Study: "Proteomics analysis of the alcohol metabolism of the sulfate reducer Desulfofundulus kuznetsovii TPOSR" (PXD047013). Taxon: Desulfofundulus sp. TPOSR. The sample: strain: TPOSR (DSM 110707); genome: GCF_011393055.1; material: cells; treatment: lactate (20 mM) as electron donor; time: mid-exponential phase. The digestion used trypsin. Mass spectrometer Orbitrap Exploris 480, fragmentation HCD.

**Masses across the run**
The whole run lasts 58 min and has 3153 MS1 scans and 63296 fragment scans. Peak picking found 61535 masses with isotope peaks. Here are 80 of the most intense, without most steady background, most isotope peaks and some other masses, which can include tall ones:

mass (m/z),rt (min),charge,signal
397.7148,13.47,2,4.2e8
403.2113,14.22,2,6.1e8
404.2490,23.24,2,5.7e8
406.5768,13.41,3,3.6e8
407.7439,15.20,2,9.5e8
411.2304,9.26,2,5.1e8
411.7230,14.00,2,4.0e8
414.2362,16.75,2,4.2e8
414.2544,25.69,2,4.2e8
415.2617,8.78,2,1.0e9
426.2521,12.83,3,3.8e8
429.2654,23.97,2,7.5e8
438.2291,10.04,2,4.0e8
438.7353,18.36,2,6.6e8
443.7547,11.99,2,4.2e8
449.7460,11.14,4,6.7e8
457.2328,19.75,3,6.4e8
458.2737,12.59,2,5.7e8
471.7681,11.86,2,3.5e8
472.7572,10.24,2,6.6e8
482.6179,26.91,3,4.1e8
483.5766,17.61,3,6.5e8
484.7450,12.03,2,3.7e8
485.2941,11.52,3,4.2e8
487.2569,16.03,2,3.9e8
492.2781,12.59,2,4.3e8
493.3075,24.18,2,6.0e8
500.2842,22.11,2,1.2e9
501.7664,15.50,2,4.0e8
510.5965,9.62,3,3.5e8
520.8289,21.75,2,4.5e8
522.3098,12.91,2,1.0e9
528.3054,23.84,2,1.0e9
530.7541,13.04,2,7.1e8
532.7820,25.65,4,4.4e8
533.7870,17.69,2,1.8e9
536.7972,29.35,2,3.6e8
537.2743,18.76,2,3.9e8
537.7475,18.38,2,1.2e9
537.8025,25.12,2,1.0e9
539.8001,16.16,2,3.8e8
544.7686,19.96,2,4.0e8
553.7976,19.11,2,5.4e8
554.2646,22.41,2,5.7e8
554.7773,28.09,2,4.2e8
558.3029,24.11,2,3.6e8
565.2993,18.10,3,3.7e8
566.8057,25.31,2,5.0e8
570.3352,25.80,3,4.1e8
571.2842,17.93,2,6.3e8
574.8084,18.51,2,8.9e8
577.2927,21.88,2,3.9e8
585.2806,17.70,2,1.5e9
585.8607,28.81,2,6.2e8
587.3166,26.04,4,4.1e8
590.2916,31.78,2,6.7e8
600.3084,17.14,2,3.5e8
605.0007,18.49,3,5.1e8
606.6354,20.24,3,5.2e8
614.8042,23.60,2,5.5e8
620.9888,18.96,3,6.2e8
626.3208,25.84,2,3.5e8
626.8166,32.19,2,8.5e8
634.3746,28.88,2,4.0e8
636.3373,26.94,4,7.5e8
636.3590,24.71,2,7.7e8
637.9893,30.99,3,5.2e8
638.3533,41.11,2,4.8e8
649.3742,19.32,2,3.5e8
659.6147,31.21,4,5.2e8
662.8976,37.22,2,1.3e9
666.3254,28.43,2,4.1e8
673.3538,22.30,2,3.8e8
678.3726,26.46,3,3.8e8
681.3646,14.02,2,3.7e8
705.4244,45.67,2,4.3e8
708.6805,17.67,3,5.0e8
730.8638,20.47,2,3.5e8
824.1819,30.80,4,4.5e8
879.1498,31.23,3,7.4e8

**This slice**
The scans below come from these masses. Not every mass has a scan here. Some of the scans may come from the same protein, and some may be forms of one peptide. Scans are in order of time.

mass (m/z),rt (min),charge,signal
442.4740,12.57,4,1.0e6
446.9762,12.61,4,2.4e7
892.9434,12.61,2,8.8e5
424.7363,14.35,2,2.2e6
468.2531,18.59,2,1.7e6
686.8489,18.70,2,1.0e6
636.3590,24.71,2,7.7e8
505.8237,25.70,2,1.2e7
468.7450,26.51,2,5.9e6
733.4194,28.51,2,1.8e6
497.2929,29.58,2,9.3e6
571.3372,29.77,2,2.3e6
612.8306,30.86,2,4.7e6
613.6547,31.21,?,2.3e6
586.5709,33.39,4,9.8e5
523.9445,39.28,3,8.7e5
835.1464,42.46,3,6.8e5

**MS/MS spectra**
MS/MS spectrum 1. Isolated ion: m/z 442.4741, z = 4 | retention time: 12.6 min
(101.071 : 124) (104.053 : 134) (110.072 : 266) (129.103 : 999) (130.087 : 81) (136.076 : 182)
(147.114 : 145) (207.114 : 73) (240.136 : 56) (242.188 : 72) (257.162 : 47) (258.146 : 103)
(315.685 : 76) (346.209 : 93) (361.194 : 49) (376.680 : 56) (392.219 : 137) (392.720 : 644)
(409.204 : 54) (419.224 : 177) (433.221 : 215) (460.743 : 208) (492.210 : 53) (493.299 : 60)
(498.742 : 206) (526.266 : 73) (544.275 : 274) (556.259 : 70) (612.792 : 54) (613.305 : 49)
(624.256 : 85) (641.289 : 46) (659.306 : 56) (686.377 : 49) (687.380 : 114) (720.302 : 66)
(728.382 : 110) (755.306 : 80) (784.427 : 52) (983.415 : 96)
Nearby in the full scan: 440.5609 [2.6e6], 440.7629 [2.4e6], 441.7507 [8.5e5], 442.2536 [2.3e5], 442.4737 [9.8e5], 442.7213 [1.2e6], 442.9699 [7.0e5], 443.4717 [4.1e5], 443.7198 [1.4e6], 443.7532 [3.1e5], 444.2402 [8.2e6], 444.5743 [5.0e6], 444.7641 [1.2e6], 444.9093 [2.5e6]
Fragment annotation: imm(Q) (101.07), imm(M) (104.05), imm(H) (110.07), y1-H2O (129.10), y1-NH3 (130.09), imm(Y) (136.08), y1 (147.11), b2 (242.19), y2-H2O (257.16), y2-NH3 (258.15), y3 (346.21), b7^2 (433.22), b8^2 (498.74), y5-NH3 (526.27), b10^2 (612.79), y6-NH3 (641.29), b6 (728.38)
Candidates, best first:
#1 LKAYDHHMLDQS(-h2o)AQK (confidence 55%)
#2 LKAYDHHMLD(-h2o)QSAQK (confidence 30%)
The site of the modification is ambiguous.
Source protein: Small ribosomal subunit protein uS10 (rpsJ, A0A1M6G7F8, Desulfofundulus thermosubterraneus)

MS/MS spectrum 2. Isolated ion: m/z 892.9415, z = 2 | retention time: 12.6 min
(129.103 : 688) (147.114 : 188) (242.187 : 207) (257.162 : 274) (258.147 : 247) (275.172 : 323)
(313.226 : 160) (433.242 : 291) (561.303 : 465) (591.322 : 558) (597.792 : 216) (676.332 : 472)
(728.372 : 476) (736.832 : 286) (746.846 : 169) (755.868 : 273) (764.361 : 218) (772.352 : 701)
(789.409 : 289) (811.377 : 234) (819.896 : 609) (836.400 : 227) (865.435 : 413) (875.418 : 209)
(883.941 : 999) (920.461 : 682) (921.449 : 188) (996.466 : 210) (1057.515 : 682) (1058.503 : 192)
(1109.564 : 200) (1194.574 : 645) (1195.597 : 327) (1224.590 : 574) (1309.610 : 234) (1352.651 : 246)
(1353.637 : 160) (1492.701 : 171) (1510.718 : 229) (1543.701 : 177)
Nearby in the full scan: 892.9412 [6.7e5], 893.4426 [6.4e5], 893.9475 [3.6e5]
Fragment annotation: y1-H2O (129.10), y1 (147.11), b2 (242.19), y2-H2O (257.16), y2-NH3 (258.15), y2 (275.17), b3 (313.23), y4 (433.24), y5 (561.30), b5 (591.32), y10^2 (597.79), y6 (676.33), b6 (728.37), y12^2 (736.83), b13-H2O^2 (746.85), b13^2 (755.87), y13^2 (772.35), y7 (789.41), b14-NH3^2 (811.38), b14^2 (819.90), y14^2 (836.40), b7 (865.44), precursor-H2O^2 (883.94), y8 (920.46), b8 (996.47), y9 (1057.52), b9 (1109.56), y10 (1194.57), b10 (1224.59), y11 (1309.61), b11 (1352.65), b13-H2O (1492.70), b13 (1510.72), y13 (1543.70)
Candidates, best first:
#1 LKAYDHHMLDQSAQK (confidence 99%)
Source protein: Small ribosomal subunit protein uS10 (rpsJ, A0A1M6G7F8, Desulfofundulus thermosubterraneus)

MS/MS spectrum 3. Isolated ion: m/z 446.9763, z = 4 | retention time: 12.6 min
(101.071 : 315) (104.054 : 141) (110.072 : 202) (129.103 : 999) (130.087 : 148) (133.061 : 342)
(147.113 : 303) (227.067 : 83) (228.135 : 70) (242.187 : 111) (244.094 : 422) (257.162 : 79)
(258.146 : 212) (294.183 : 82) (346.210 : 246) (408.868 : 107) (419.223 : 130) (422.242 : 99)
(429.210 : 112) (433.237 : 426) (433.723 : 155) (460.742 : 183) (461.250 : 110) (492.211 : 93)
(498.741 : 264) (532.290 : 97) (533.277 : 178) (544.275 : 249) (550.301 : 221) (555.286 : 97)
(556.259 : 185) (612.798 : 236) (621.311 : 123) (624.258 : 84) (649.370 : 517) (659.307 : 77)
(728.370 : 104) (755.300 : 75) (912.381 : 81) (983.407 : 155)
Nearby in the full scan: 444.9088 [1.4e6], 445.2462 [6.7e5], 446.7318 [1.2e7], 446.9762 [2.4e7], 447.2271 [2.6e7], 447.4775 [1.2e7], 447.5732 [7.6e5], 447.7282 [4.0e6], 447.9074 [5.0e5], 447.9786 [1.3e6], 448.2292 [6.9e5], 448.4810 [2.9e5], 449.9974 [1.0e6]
The same neutral mass as scan 2, at another charge and at about the same time. The peaks in common include that scan's b2, b6, y1 and y4.
Fragment annotation: imm(Q) (101.07), imm(M) (104.05), imm(H) (110.07), y1-H2O (129.10), y1-NH3 (130.09), y1 (147.11), b2 (242.19), y2-H2O (257.16), y2-NH3 (258.15), y3 (346.21), b10^3 (408.87), y4 (433.24), b8^2 (498.74), y5-NH3 (544.28), b9^2 (555.29), b10^2 (612.80), y6-NH3 (659.31), b6 (728.37)
Candidates, best first:
#1 LKAYDHHMLDQSAQK (confidence 99%)
Source protein: Small ribosomal subunit protein uS10 (rpsJ, A0A1M6G7F8, Desulfofundulus thermosubterraneus)

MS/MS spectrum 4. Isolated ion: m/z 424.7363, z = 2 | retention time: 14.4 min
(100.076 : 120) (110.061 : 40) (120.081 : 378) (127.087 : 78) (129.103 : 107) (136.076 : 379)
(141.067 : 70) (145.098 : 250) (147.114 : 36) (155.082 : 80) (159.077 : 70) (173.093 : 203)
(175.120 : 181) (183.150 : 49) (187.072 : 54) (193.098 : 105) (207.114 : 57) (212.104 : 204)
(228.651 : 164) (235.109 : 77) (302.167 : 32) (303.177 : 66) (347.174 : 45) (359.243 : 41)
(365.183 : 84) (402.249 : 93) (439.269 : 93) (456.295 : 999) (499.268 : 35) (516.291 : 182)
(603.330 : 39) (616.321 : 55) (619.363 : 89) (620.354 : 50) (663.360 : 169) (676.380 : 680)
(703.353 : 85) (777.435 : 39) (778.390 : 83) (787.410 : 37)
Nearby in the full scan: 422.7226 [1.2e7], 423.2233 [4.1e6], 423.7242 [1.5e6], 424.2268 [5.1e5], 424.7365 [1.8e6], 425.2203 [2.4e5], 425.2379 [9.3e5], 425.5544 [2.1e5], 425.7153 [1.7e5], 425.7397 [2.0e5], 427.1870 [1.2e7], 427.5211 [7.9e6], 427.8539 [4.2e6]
Fragment annotation: imm(Y) (136.08), int(TG-H2O) (141.07), a2 (145.10), b2-H2O (155.08), int(TG) (159.08), b2 (173.09), y1 (175.12), b3-H2O (212.10), y4^2 (228.65), y3 (359.24), y4-NH3 (439.27), y4 (456.30), y5 (619.36), y6 (676.38), y7 (777.44)
Candidates, best first:
#1 ATGYPIAR (confidence 99%)
Source protein: Carbamoyl phosphate synthase large chain (carB, A0A1M6J1Q2, Desulfofundulus thermosubterraneus)

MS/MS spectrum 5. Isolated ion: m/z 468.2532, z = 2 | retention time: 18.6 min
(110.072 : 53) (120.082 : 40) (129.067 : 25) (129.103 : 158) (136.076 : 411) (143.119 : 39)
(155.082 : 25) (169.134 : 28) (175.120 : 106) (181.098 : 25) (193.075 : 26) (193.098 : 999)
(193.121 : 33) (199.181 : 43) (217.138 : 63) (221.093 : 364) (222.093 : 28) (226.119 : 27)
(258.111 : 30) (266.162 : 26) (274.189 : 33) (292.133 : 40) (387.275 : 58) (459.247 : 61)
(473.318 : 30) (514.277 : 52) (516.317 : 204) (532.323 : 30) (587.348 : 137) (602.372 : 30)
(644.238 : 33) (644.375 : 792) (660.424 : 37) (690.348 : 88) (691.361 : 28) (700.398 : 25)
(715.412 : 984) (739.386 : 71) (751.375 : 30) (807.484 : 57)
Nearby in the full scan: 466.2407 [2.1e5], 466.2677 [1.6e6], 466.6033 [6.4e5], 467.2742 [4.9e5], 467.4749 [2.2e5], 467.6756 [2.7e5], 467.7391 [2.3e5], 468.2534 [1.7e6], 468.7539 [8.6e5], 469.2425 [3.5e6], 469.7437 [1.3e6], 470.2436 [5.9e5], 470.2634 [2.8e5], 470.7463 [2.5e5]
Fragment annotation: int(AG) (129.07), imm(Y) (136.08), y1 (175.12), a2 (193.10), b2 (221.09), int(GAE) (258.11), y2 (274.19), b3 (292.13), y3 (387.28), precursor-H2O^2 (459.25), y4 (516.32), y5 (587.35), y6 (644.38), y7 (715.41)
Candidates, best first:
#1 GYAGAELVR (confidence 99%)
Source protein: N-acetyl-gamma-glutamyl-phosphate reductase (argC, A0A1M6J209, Desulfofundulus thermosubterraneus)

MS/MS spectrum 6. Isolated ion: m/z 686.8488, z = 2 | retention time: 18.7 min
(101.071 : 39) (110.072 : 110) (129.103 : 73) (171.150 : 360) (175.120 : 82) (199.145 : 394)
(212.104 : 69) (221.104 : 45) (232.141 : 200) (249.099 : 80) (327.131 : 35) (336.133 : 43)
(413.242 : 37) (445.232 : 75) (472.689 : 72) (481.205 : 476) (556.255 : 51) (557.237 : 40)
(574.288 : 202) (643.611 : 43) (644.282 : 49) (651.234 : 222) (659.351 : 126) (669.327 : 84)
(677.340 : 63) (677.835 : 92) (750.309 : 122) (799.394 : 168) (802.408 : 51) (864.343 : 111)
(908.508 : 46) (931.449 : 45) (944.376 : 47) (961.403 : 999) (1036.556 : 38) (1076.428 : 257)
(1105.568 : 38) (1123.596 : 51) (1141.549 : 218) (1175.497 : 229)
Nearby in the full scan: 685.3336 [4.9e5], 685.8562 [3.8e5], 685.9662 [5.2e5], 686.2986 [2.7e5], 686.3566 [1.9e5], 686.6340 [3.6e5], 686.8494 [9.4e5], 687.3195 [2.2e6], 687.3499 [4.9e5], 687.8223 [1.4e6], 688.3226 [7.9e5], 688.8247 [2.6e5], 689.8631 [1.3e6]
Fragment annotation: y1 (175.12), y2 (232.14), precursor-H2O^2 (677.84), b7 (799.39), y8 (802.41), y9 (931.45), b11 (1141.55)
Candidates, best first:
#1 GREVEIDGIGDGR (confidence 90%)
Source protein: Carbamoyl phosphate synthase large chain (carB, A0A1M6J1Q2, Desulfofundulus thermosubterraneus)

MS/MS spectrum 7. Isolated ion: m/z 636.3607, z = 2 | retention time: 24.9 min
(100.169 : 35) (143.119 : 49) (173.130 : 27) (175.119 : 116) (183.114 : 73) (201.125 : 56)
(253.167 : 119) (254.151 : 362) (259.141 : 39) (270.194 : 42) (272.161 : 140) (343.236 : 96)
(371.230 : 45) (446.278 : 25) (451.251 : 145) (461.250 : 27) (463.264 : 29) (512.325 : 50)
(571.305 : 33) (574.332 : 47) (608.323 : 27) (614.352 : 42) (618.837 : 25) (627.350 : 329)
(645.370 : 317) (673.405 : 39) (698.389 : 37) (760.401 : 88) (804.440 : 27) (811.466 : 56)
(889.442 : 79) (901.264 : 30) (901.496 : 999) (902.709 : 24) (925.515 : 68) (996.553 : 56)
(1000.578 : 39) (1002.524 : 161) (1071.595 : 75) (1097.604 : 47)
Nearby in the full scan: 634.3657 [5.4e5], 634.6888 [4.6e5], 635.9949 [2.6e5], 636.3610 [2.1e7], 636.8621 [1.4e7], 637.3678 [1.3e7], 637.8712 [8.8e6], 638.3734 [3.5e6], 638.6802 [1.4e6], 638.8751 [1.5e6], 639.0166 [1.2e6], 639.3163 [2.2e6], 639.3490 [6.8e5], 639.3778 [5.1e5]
Fragment annotation: a2 (173.13), y1 (175.12), b2-H2O (183.11), b2 (201.13), b3-H2O (254.15), y2-NH3 (259.14), b3 (272.16), a4 (343.24), b4 (371.23), y4 (446.28), y8^2 (451.25), y5 (574.33), precursor-H2O^2 (627.35), y6 (673.41), b7 (698.39), y7 (804.44), y8 (901.50), b9 (925.52), b10 (996.55), y9 (1000.58), y10 (1071.60), b11 (1097.60)
Candidates, best first:
#1 VTAVPMVQVATR (confidence 99%)
Source protein: Carbamoyl phosphate synthase large chain (carB, A0A1M6J1Q2, Desulfofundulus thermosubterraneus)
Probable second peptide in the scan: LRIEDALNATR/2 at m/z 636.36, with b2 (270.19), y4 (461.25), y6 (645.37), y7 (760.40), b7 (811.47), y8 (889.44), y9 (1002.52)

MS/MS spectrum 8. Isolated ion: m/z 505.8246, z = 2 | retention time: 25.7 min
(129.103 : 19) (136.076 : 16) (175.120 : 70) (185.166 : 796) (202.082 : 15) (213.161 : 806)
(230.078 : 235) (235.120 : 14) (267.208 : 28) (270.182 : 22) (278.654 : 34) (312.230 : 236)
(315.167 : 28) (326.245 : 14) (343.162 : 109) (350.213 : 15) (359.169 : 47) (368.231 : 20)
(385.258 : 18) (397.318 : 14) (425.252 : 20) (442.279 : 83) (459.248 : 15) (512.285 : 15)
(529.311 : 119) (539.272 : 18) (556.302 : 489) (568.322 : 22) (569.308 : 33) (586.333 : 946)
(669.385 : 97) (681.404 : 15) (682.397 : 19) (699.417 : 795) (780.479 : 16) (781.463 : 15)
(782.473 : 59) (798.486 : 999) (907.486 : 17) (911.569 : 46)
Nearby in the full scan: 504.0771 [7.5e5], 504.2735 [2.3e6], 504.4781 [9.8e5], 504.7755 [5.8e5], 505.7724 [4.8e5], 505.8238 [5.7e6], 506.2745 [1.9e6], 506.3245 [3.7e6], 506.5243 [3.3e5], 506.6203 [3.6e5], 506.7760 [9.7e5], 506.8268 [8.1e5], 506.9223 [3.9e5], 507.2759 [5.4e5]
Fragment annotation: y1 (175.12), a2 (185.17), int(GSG) (202.08), b2 (213.16), int(VLG) (270.18), b3 (312.23), int(LGSG) (315.17), int(IVL) (326.25), y7^2 (350.21), y3-NH3 (368.23), y3 (385.26), y4-NH3 (425.25), y4 (442.28), y5-NH3 (512.29), y5 (529.31), y6-H2O (568.32), y6-NH3 (569.31), y6 (586.33), y7-H2O (681.40), y7-NH3 (682.40), y7 (699.42), y8-H2O (780.48), y8-NH3 (781.46), y8 (798.49), y9 (911.57)
Candidates, best first:
#1 VIVLGSGPIR (confidence 99%)
Source protein: Carbamoyl phosphate synthase large chain (carB, A0A1M6J1Q2, Desulfofundulus thermosubterraneus)

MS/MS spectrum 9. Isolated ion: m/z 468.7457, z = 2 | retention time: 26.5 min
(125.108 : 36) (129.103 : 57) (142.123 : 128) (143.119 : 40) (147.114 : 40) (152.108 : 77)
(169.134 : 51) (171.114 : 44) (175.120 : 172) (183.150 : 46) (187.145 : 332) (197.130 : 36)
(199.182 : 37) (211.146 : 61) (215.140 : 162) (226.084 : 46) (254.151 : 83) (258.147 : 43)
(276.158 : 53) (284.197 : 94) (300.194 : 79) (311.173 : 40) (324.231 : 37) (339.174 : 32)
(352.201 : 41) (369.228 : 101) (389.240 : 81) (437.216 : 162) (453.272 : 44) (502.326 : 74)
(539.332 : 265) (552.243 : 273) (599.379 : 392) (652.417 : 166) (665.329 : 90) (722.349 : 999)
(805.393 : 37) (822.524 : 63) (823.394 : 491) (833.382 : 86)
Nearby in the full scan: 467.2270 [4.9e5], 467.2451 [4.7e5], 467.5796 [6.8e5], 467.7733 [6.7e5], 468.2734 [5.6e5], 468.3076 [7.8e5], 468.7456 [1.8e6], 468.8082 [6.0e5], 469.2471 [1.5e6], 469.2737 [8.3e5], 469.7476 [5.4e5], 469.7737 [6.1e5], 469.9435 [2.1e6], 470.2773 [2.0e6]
Fragment annotation: int(GL-CO) (143.12), int(GL) (171.11), y1 (175.12), a2 (187.15), b2-H2O (197.13), b2 (215.14), b3-H2O (254.15), y3 (437.22), y4 (552.24), y5 (665.33), y6 (722.35), y7-H2O (805.39), y7 (823.39)
Candidates, best first:
#1 LTGLDFDR (confidence 99%)
Source protein: Carbamoyl phosphate synthase large chain (carB, A0A1M6J1Q2, Desulfofundulus thermosubterraneus)

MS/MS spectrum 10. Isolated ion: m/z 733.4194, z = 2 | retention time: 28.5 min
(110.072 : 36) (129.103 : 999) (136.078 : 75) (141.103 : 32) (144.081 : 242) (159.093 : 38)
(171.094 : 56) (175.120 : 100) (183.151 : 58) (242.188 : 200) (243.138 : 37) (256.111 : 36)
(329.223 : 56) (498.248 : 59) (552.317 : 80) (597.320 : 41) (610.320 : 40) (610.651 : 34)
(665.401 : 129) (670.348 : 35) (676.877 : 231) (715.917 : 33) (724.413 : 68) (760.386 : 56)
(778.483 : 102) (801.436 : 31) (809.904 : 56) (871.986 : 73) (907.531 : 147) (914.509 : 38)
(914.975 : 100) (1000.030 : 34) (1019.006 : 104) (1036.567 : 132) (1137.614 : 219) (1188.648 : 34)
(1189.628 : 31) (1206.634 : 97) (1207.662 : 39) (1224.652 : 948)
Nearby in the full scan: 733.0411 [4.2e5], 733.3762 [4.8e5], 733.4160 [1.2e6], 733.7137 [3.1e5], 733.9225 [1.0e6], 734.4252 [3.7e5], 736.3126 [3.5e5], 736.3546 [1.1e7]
Fragment annotation: imm(Y) (136.08), y1 (175.12), b2 (242.19), b3 (329.22), y4 (552.32), y5 (665.40), b6-H2O (670.35), y11^2 (676.88), precursor-H2O^2 (724.41), y6 (778.48), b7 (801.44), y7 (907.53), b8 (914.51), y8 (1036.57), y9 (1137.61), y10-H2O (1206.63), y10 (1224.65)
Candidates, best first:
#1 LKSTEEILTLYR (confidence 99%)
Source protein: N-acetyl-gamma-glutamyl-phosphate reductase (argC, A0A1M6J209, Desulfofundulus thermosubterraneus)

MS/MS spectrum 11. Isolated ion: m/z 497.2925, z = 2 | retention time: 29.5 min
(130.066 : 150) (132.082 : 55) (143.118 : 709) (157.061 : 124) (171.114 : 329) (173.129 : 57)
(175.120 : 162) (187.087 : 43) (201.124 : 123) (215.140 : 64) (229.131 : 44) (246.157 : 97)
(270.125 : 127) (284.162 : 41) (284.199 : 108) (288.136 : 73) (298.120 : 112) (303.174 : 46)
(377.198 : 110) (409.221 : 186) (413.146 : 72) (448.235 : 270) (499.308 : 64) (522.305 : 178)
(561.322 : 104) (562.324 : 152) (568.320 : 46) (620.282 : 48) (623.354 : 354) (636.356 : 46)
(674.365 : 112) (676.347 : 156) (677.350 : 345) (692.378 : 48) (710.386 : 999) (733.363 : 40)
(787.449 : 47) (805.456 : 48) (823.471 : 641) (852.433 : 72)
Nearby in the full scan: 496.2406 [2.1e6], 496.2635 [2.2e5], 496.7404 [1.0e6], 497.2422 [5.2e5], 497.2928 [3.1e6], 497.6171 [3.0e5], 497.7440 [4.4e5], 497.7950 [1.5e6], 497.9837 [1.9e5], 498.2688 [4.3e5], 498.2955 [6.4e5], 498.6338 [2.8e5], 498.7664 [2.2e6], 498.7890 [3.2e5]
Fragment annotation: a2 (143.12), b2 (171.11), int(LS-CO) (173.13), y1 (175.12), int(LS) (201.12), int(TI) (215.14), y2-NH3 (229.13), y2 (246.16), b3 (284.20), y5-H2O^2 (303.17), y3 (409.22), y4 (522.31), y5 (623.35), y6-H2O (692.38), y6 (710.39), y7-H2O (805.46), y7 (823.47)
Candidates, best first:
#1 GILSTIYAR (confidence 99%)
Source protein: N-acetyl-gamma-glutamyl-phosphate reductase (argC, A0A1M6J209, Desulfofundulus thermosubterraneus)
Probable second peptide in the scan: EWDLAMAR/2 at m/z 496.24, with y3 (377.20), y4 (448.24), y5 (561.32), y6 (676.35)

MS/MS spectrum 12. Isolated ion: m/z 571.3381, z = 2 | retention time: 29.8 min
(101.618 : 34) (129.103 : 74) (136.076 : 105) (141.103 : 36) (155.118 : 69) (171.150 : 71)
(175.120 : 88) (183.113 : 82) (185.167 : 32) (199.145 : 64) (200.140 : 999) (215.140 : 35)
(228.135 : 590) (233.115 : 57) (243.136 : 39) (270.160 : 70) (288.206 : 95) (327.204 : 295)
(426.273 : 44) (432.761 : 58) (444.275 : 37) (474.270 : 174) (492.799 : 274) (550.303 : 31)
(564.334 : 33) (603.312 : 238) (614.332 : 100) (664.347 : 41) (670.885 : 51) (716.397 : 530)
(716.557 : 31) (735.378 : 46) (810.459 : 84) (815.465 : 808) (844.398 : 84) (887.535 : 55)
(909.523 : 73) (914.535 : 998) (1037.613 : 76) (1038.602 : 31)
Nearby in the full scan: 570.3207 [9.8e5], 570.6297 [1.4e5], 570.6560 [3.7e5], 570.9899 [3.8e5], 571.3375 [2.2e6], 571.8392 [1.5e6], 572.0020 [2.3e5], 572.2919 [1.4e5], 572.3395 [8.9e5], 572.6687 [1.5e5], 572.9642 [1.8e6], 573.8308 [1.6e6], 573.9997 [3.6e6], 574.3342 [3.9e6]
Fragment annotation: int(VV-CO) (171.15), y1 (175.12), int(VV) (199.15), a2 (200.14), int(LE-CO) (215.14), b2 (228.14), int(LE) (243.14), y2 (288.21), b3 (327.20), b4 (426.27), y4 (474.27), y5 (603.31), y6 (716.40), y7 (815.47), y8 (914.54)
Candidates, best first:
#1 NIVVLEGELR (confidence 99%)
Source protein: Carbamoyl phosphate synthase large chain (carB, A0A1M6J1Q2, Desulfofundulus thermosubterraneus)

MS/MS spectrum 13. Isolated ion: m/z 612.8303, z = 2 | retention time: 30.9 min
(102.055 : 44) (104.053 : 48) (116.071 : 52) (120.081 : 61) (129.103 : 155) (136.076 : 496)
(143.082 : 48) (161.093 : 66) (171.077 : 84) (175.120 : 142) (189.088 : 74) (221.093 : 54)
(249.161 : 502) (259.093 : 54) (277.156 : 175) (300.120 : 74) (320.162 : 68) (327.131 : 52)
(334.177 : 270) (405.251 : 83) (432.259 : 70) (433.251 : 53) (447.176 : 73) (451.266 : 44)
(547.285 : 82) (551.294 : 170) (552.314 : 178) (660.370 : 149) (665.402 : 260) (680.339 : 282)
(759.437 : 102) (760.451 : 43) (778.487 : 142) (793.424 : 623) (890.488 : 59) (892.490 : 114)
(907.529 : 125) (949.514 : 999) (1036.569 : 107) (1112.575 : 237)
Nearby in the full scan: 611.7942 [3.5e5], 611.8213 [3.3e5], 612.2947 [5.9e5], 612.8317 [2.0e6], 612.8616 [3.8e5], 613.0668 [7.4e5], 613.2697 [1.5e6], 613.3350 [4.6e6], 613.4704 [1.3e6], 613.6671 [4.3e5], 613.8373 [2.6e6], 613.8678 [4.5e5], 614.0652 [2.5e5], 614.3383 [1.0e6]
Relative to scan 10, this peptide measures about 241.18 Da lighter. The peaks in common include scan 10's y1, y4, y5, y6, y7 and y8.
Fragment annotation: imm(E) (102.06), imm(Y) (136.08), a2 (161.09), b2-H2O (171.08), y1 (175.12), b2 (189.09), b3-H2O (300.12), b4 (447.18), y3 (451.27), y4 (552.31), y5 (665.40), y6 (778.49), y7-NH3 (890.49), y7 (907.53), y8 (1036.57)
Candidates, best first:
#1 STEEILTLYR (confidence 99%)
Source protein: N-acetyl-gamma-glutamyl-phosphate reductase (argC, A0A1M6J209, Desulfofundulus thermosubterraneus)
Probable second peptide in the scan: IYGVLETQFR/2 at m/z 613.34, with b2 (277.16), b3 (334.18), y4 (551.29), y5 (680.34), y6 (793.42), y7 (892.49), y8 (949.51), y9 (1112.58)

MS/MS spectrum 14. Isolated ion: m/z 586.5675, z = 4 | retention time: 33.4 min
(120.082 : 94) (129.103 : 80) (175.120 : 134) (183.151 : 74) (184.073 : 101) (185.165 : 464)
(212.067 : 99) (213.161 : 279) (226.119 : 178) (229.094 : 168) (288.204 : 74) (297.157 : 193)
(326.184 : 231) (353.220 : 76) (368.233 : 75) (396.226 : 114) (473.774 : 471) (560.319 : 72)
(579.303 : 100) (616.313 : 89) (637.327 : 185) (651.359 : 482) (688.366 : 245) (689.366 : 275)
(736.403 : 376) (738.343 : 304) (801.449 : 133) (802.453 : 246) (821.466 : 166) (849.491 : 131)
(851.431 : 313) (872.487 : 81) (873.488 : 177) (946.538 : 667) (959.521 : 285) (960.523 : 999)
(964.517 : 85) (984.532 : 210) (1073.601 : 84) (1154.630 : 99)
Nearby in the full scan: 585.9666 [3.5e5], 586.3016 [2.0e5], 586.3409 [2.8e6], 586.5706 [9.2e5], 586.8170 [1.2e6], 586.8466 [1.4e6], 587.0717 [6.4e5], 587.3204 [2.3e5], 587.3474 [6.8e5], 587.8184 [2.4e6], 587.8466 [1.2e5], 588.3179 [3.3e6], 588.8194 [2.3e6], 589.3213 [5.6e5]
Fragment annotation: y1 (175.12), int(PQA) (297.16), y5^2 (326.18), int(PQAV) (396.23), int(PQAVYG) (616.31), y5 (651.36), b7 (738.34), y7 (821.47), b8 (851.43), b9 (964.52), y8 (984.53), y10 (1154.63)
Candidates, best first:
#1 VEHTAAELLPQAVYGLPEIHR (confidence 90%)
Source protein: N-acetyl-gamma-glutamyl-phosphate reductase (argC, A0A1M6J209, Desulfofundulus thermosubterraneus)

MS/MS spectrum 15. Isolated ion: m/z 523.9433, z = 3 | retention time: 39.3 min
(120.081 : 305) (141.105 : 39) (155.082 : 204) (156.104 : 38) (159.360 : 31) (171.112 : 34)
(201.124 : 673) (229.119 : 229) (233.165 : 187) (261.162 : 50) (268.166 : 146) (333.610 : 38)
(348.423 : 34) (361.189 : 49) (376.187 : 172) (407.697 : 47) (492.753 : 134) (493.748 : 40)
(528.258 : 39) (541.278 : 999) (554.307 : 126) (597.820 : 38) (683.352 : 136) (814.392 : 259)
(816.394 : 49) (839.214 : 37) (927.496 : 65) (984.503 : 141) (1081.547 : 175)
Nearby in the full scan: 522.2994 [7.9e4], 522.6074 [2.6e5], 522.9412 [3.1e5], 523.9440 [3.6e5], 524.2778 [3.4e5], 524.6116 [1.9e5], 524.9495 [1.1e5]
Fragment annotation: imm(F) (120.08), int(PG) (155.08), int(GI) (171.11), a2 (201.12), b2 (229.12), int(IF-CO) (233.17), int(IF) (261.16), int(IPG) (268.17), b3 (376.19), y6^2 (407.70), y8^2 (492.75), y9^2 (541.28), y4 (554.31), y10^2 (597.82), y5 (683.35), y6 (814.39), y8 (984.50), y9 (1081.55)
Candidates, best first:
#1 DIFIPGIMEHIER (confidence 99%)
Source protein: Carbamoyl phosphate synthase large chain (carB, A0A1M6J1Q2, Desulfofundulus thermosubterraneus)

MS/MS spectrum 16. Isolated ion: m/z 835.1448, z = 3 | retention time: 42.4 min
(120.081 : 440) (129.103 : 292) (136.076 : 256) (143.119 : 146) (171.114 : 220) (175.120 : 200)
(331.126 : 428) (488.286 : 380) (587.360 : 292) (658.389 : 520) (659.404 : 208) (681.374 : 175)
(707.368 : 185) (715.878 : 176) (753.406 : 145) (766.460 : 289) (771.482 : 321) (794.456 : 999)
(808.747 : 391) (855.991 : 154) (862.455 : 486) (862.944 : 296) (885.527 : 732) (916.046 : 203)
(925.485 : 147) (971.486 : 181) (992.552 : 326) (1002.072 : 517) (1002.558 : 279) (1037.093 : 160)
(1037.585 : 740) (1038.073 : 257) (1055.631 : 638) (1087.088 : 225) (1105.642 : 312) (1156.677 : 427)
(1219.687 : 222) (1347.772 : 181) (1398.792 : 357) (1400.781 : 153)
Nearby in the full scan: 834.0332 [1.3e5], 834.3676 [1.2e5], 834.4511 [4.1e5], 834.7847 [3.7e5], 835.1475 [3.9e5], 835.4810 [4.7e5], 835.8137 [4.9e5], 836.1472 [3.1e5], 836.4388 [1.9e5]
Fragment annotation: int(GL-CO) (143.12), int(GL) (171.11), y1 (175.12), y4 (488.29), y5 (587.36), y6 (658.39), b6 (681.37), b15^2 (753.41), a7 (766.46), y7 (771.48), b7 (794.46), y8 (885.53), b9 (992.55), y10 (1055.63), b10 (1105.64), y11 (1156.68), b12 (1219.69), y14 (1398.79)
Candidates, best first:
#1 ERPQGLLPTLGGQTGLNLAVELAR (confidence 99%)
Source protein: Carbamoyl phosphate synthase large chain (carB, A0A1M6J1Q2, Desulfofundulus thermosubterraneus)

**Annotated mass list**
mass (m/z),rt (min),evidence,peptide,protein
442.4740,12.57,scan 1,LKAYDHHMLDQS(-h2o)AQK (site uncertain),rpsJ
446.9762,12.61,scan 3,LKAYDHHMLDQSAQK,rpsJ
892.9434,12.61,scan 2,LKAYDHHMLDQSAQK,rpsJ
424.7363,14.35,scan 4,ATGYPIAR,carB
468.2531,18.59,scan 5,GYAGAELVR,argC
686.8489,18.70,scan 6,GREVEIDGIGDGR,carB
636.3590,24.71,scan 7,VTAVPMVQVATR,carB
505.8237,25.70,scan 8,VIVLGSGPIR,carB
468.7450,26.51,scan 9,LTGLDFDR,carB
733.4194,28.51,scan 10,LKSTEEILTLYR,argC
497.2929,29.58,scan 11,GILSTIYAR,argC
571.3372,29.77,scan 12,NIVVLEGELR,carB
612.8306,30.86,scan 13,STEEILTLYR,argC
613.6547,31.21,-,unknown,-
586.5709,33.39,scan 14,VEHTAAELLPQAVYGLPEIHR,argC
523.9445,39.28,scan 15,DIFIPGIMEHIER,carB
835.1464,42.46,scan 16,ERPQGLLPTLGGQTGLNLAVELAR,carB

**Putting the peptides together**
- Scans 4, 6, 7, 8, 9, 12, 15 and 16: 8 peptides of Carbamoyl phosphate synthase large chain (carB, A0A1M6J1Q2, Desulfofundulus thermosubterraneus). These scans cover residues 81-104, 313-320, 464-473, 500-507, 556-565, 752-777 and 849-860 of its 1082 residues.
- Scans 5, 10, 11, 13 and 14: 5 peptides of N-acetyl-gamma-glutamyl-phosphate reductase (argC, A0A1M6J209, Desulfofundulus thermosubterraneus). These scans cover residues 17-25, 122-142, 247-255 and 259-270 of its 352 residues.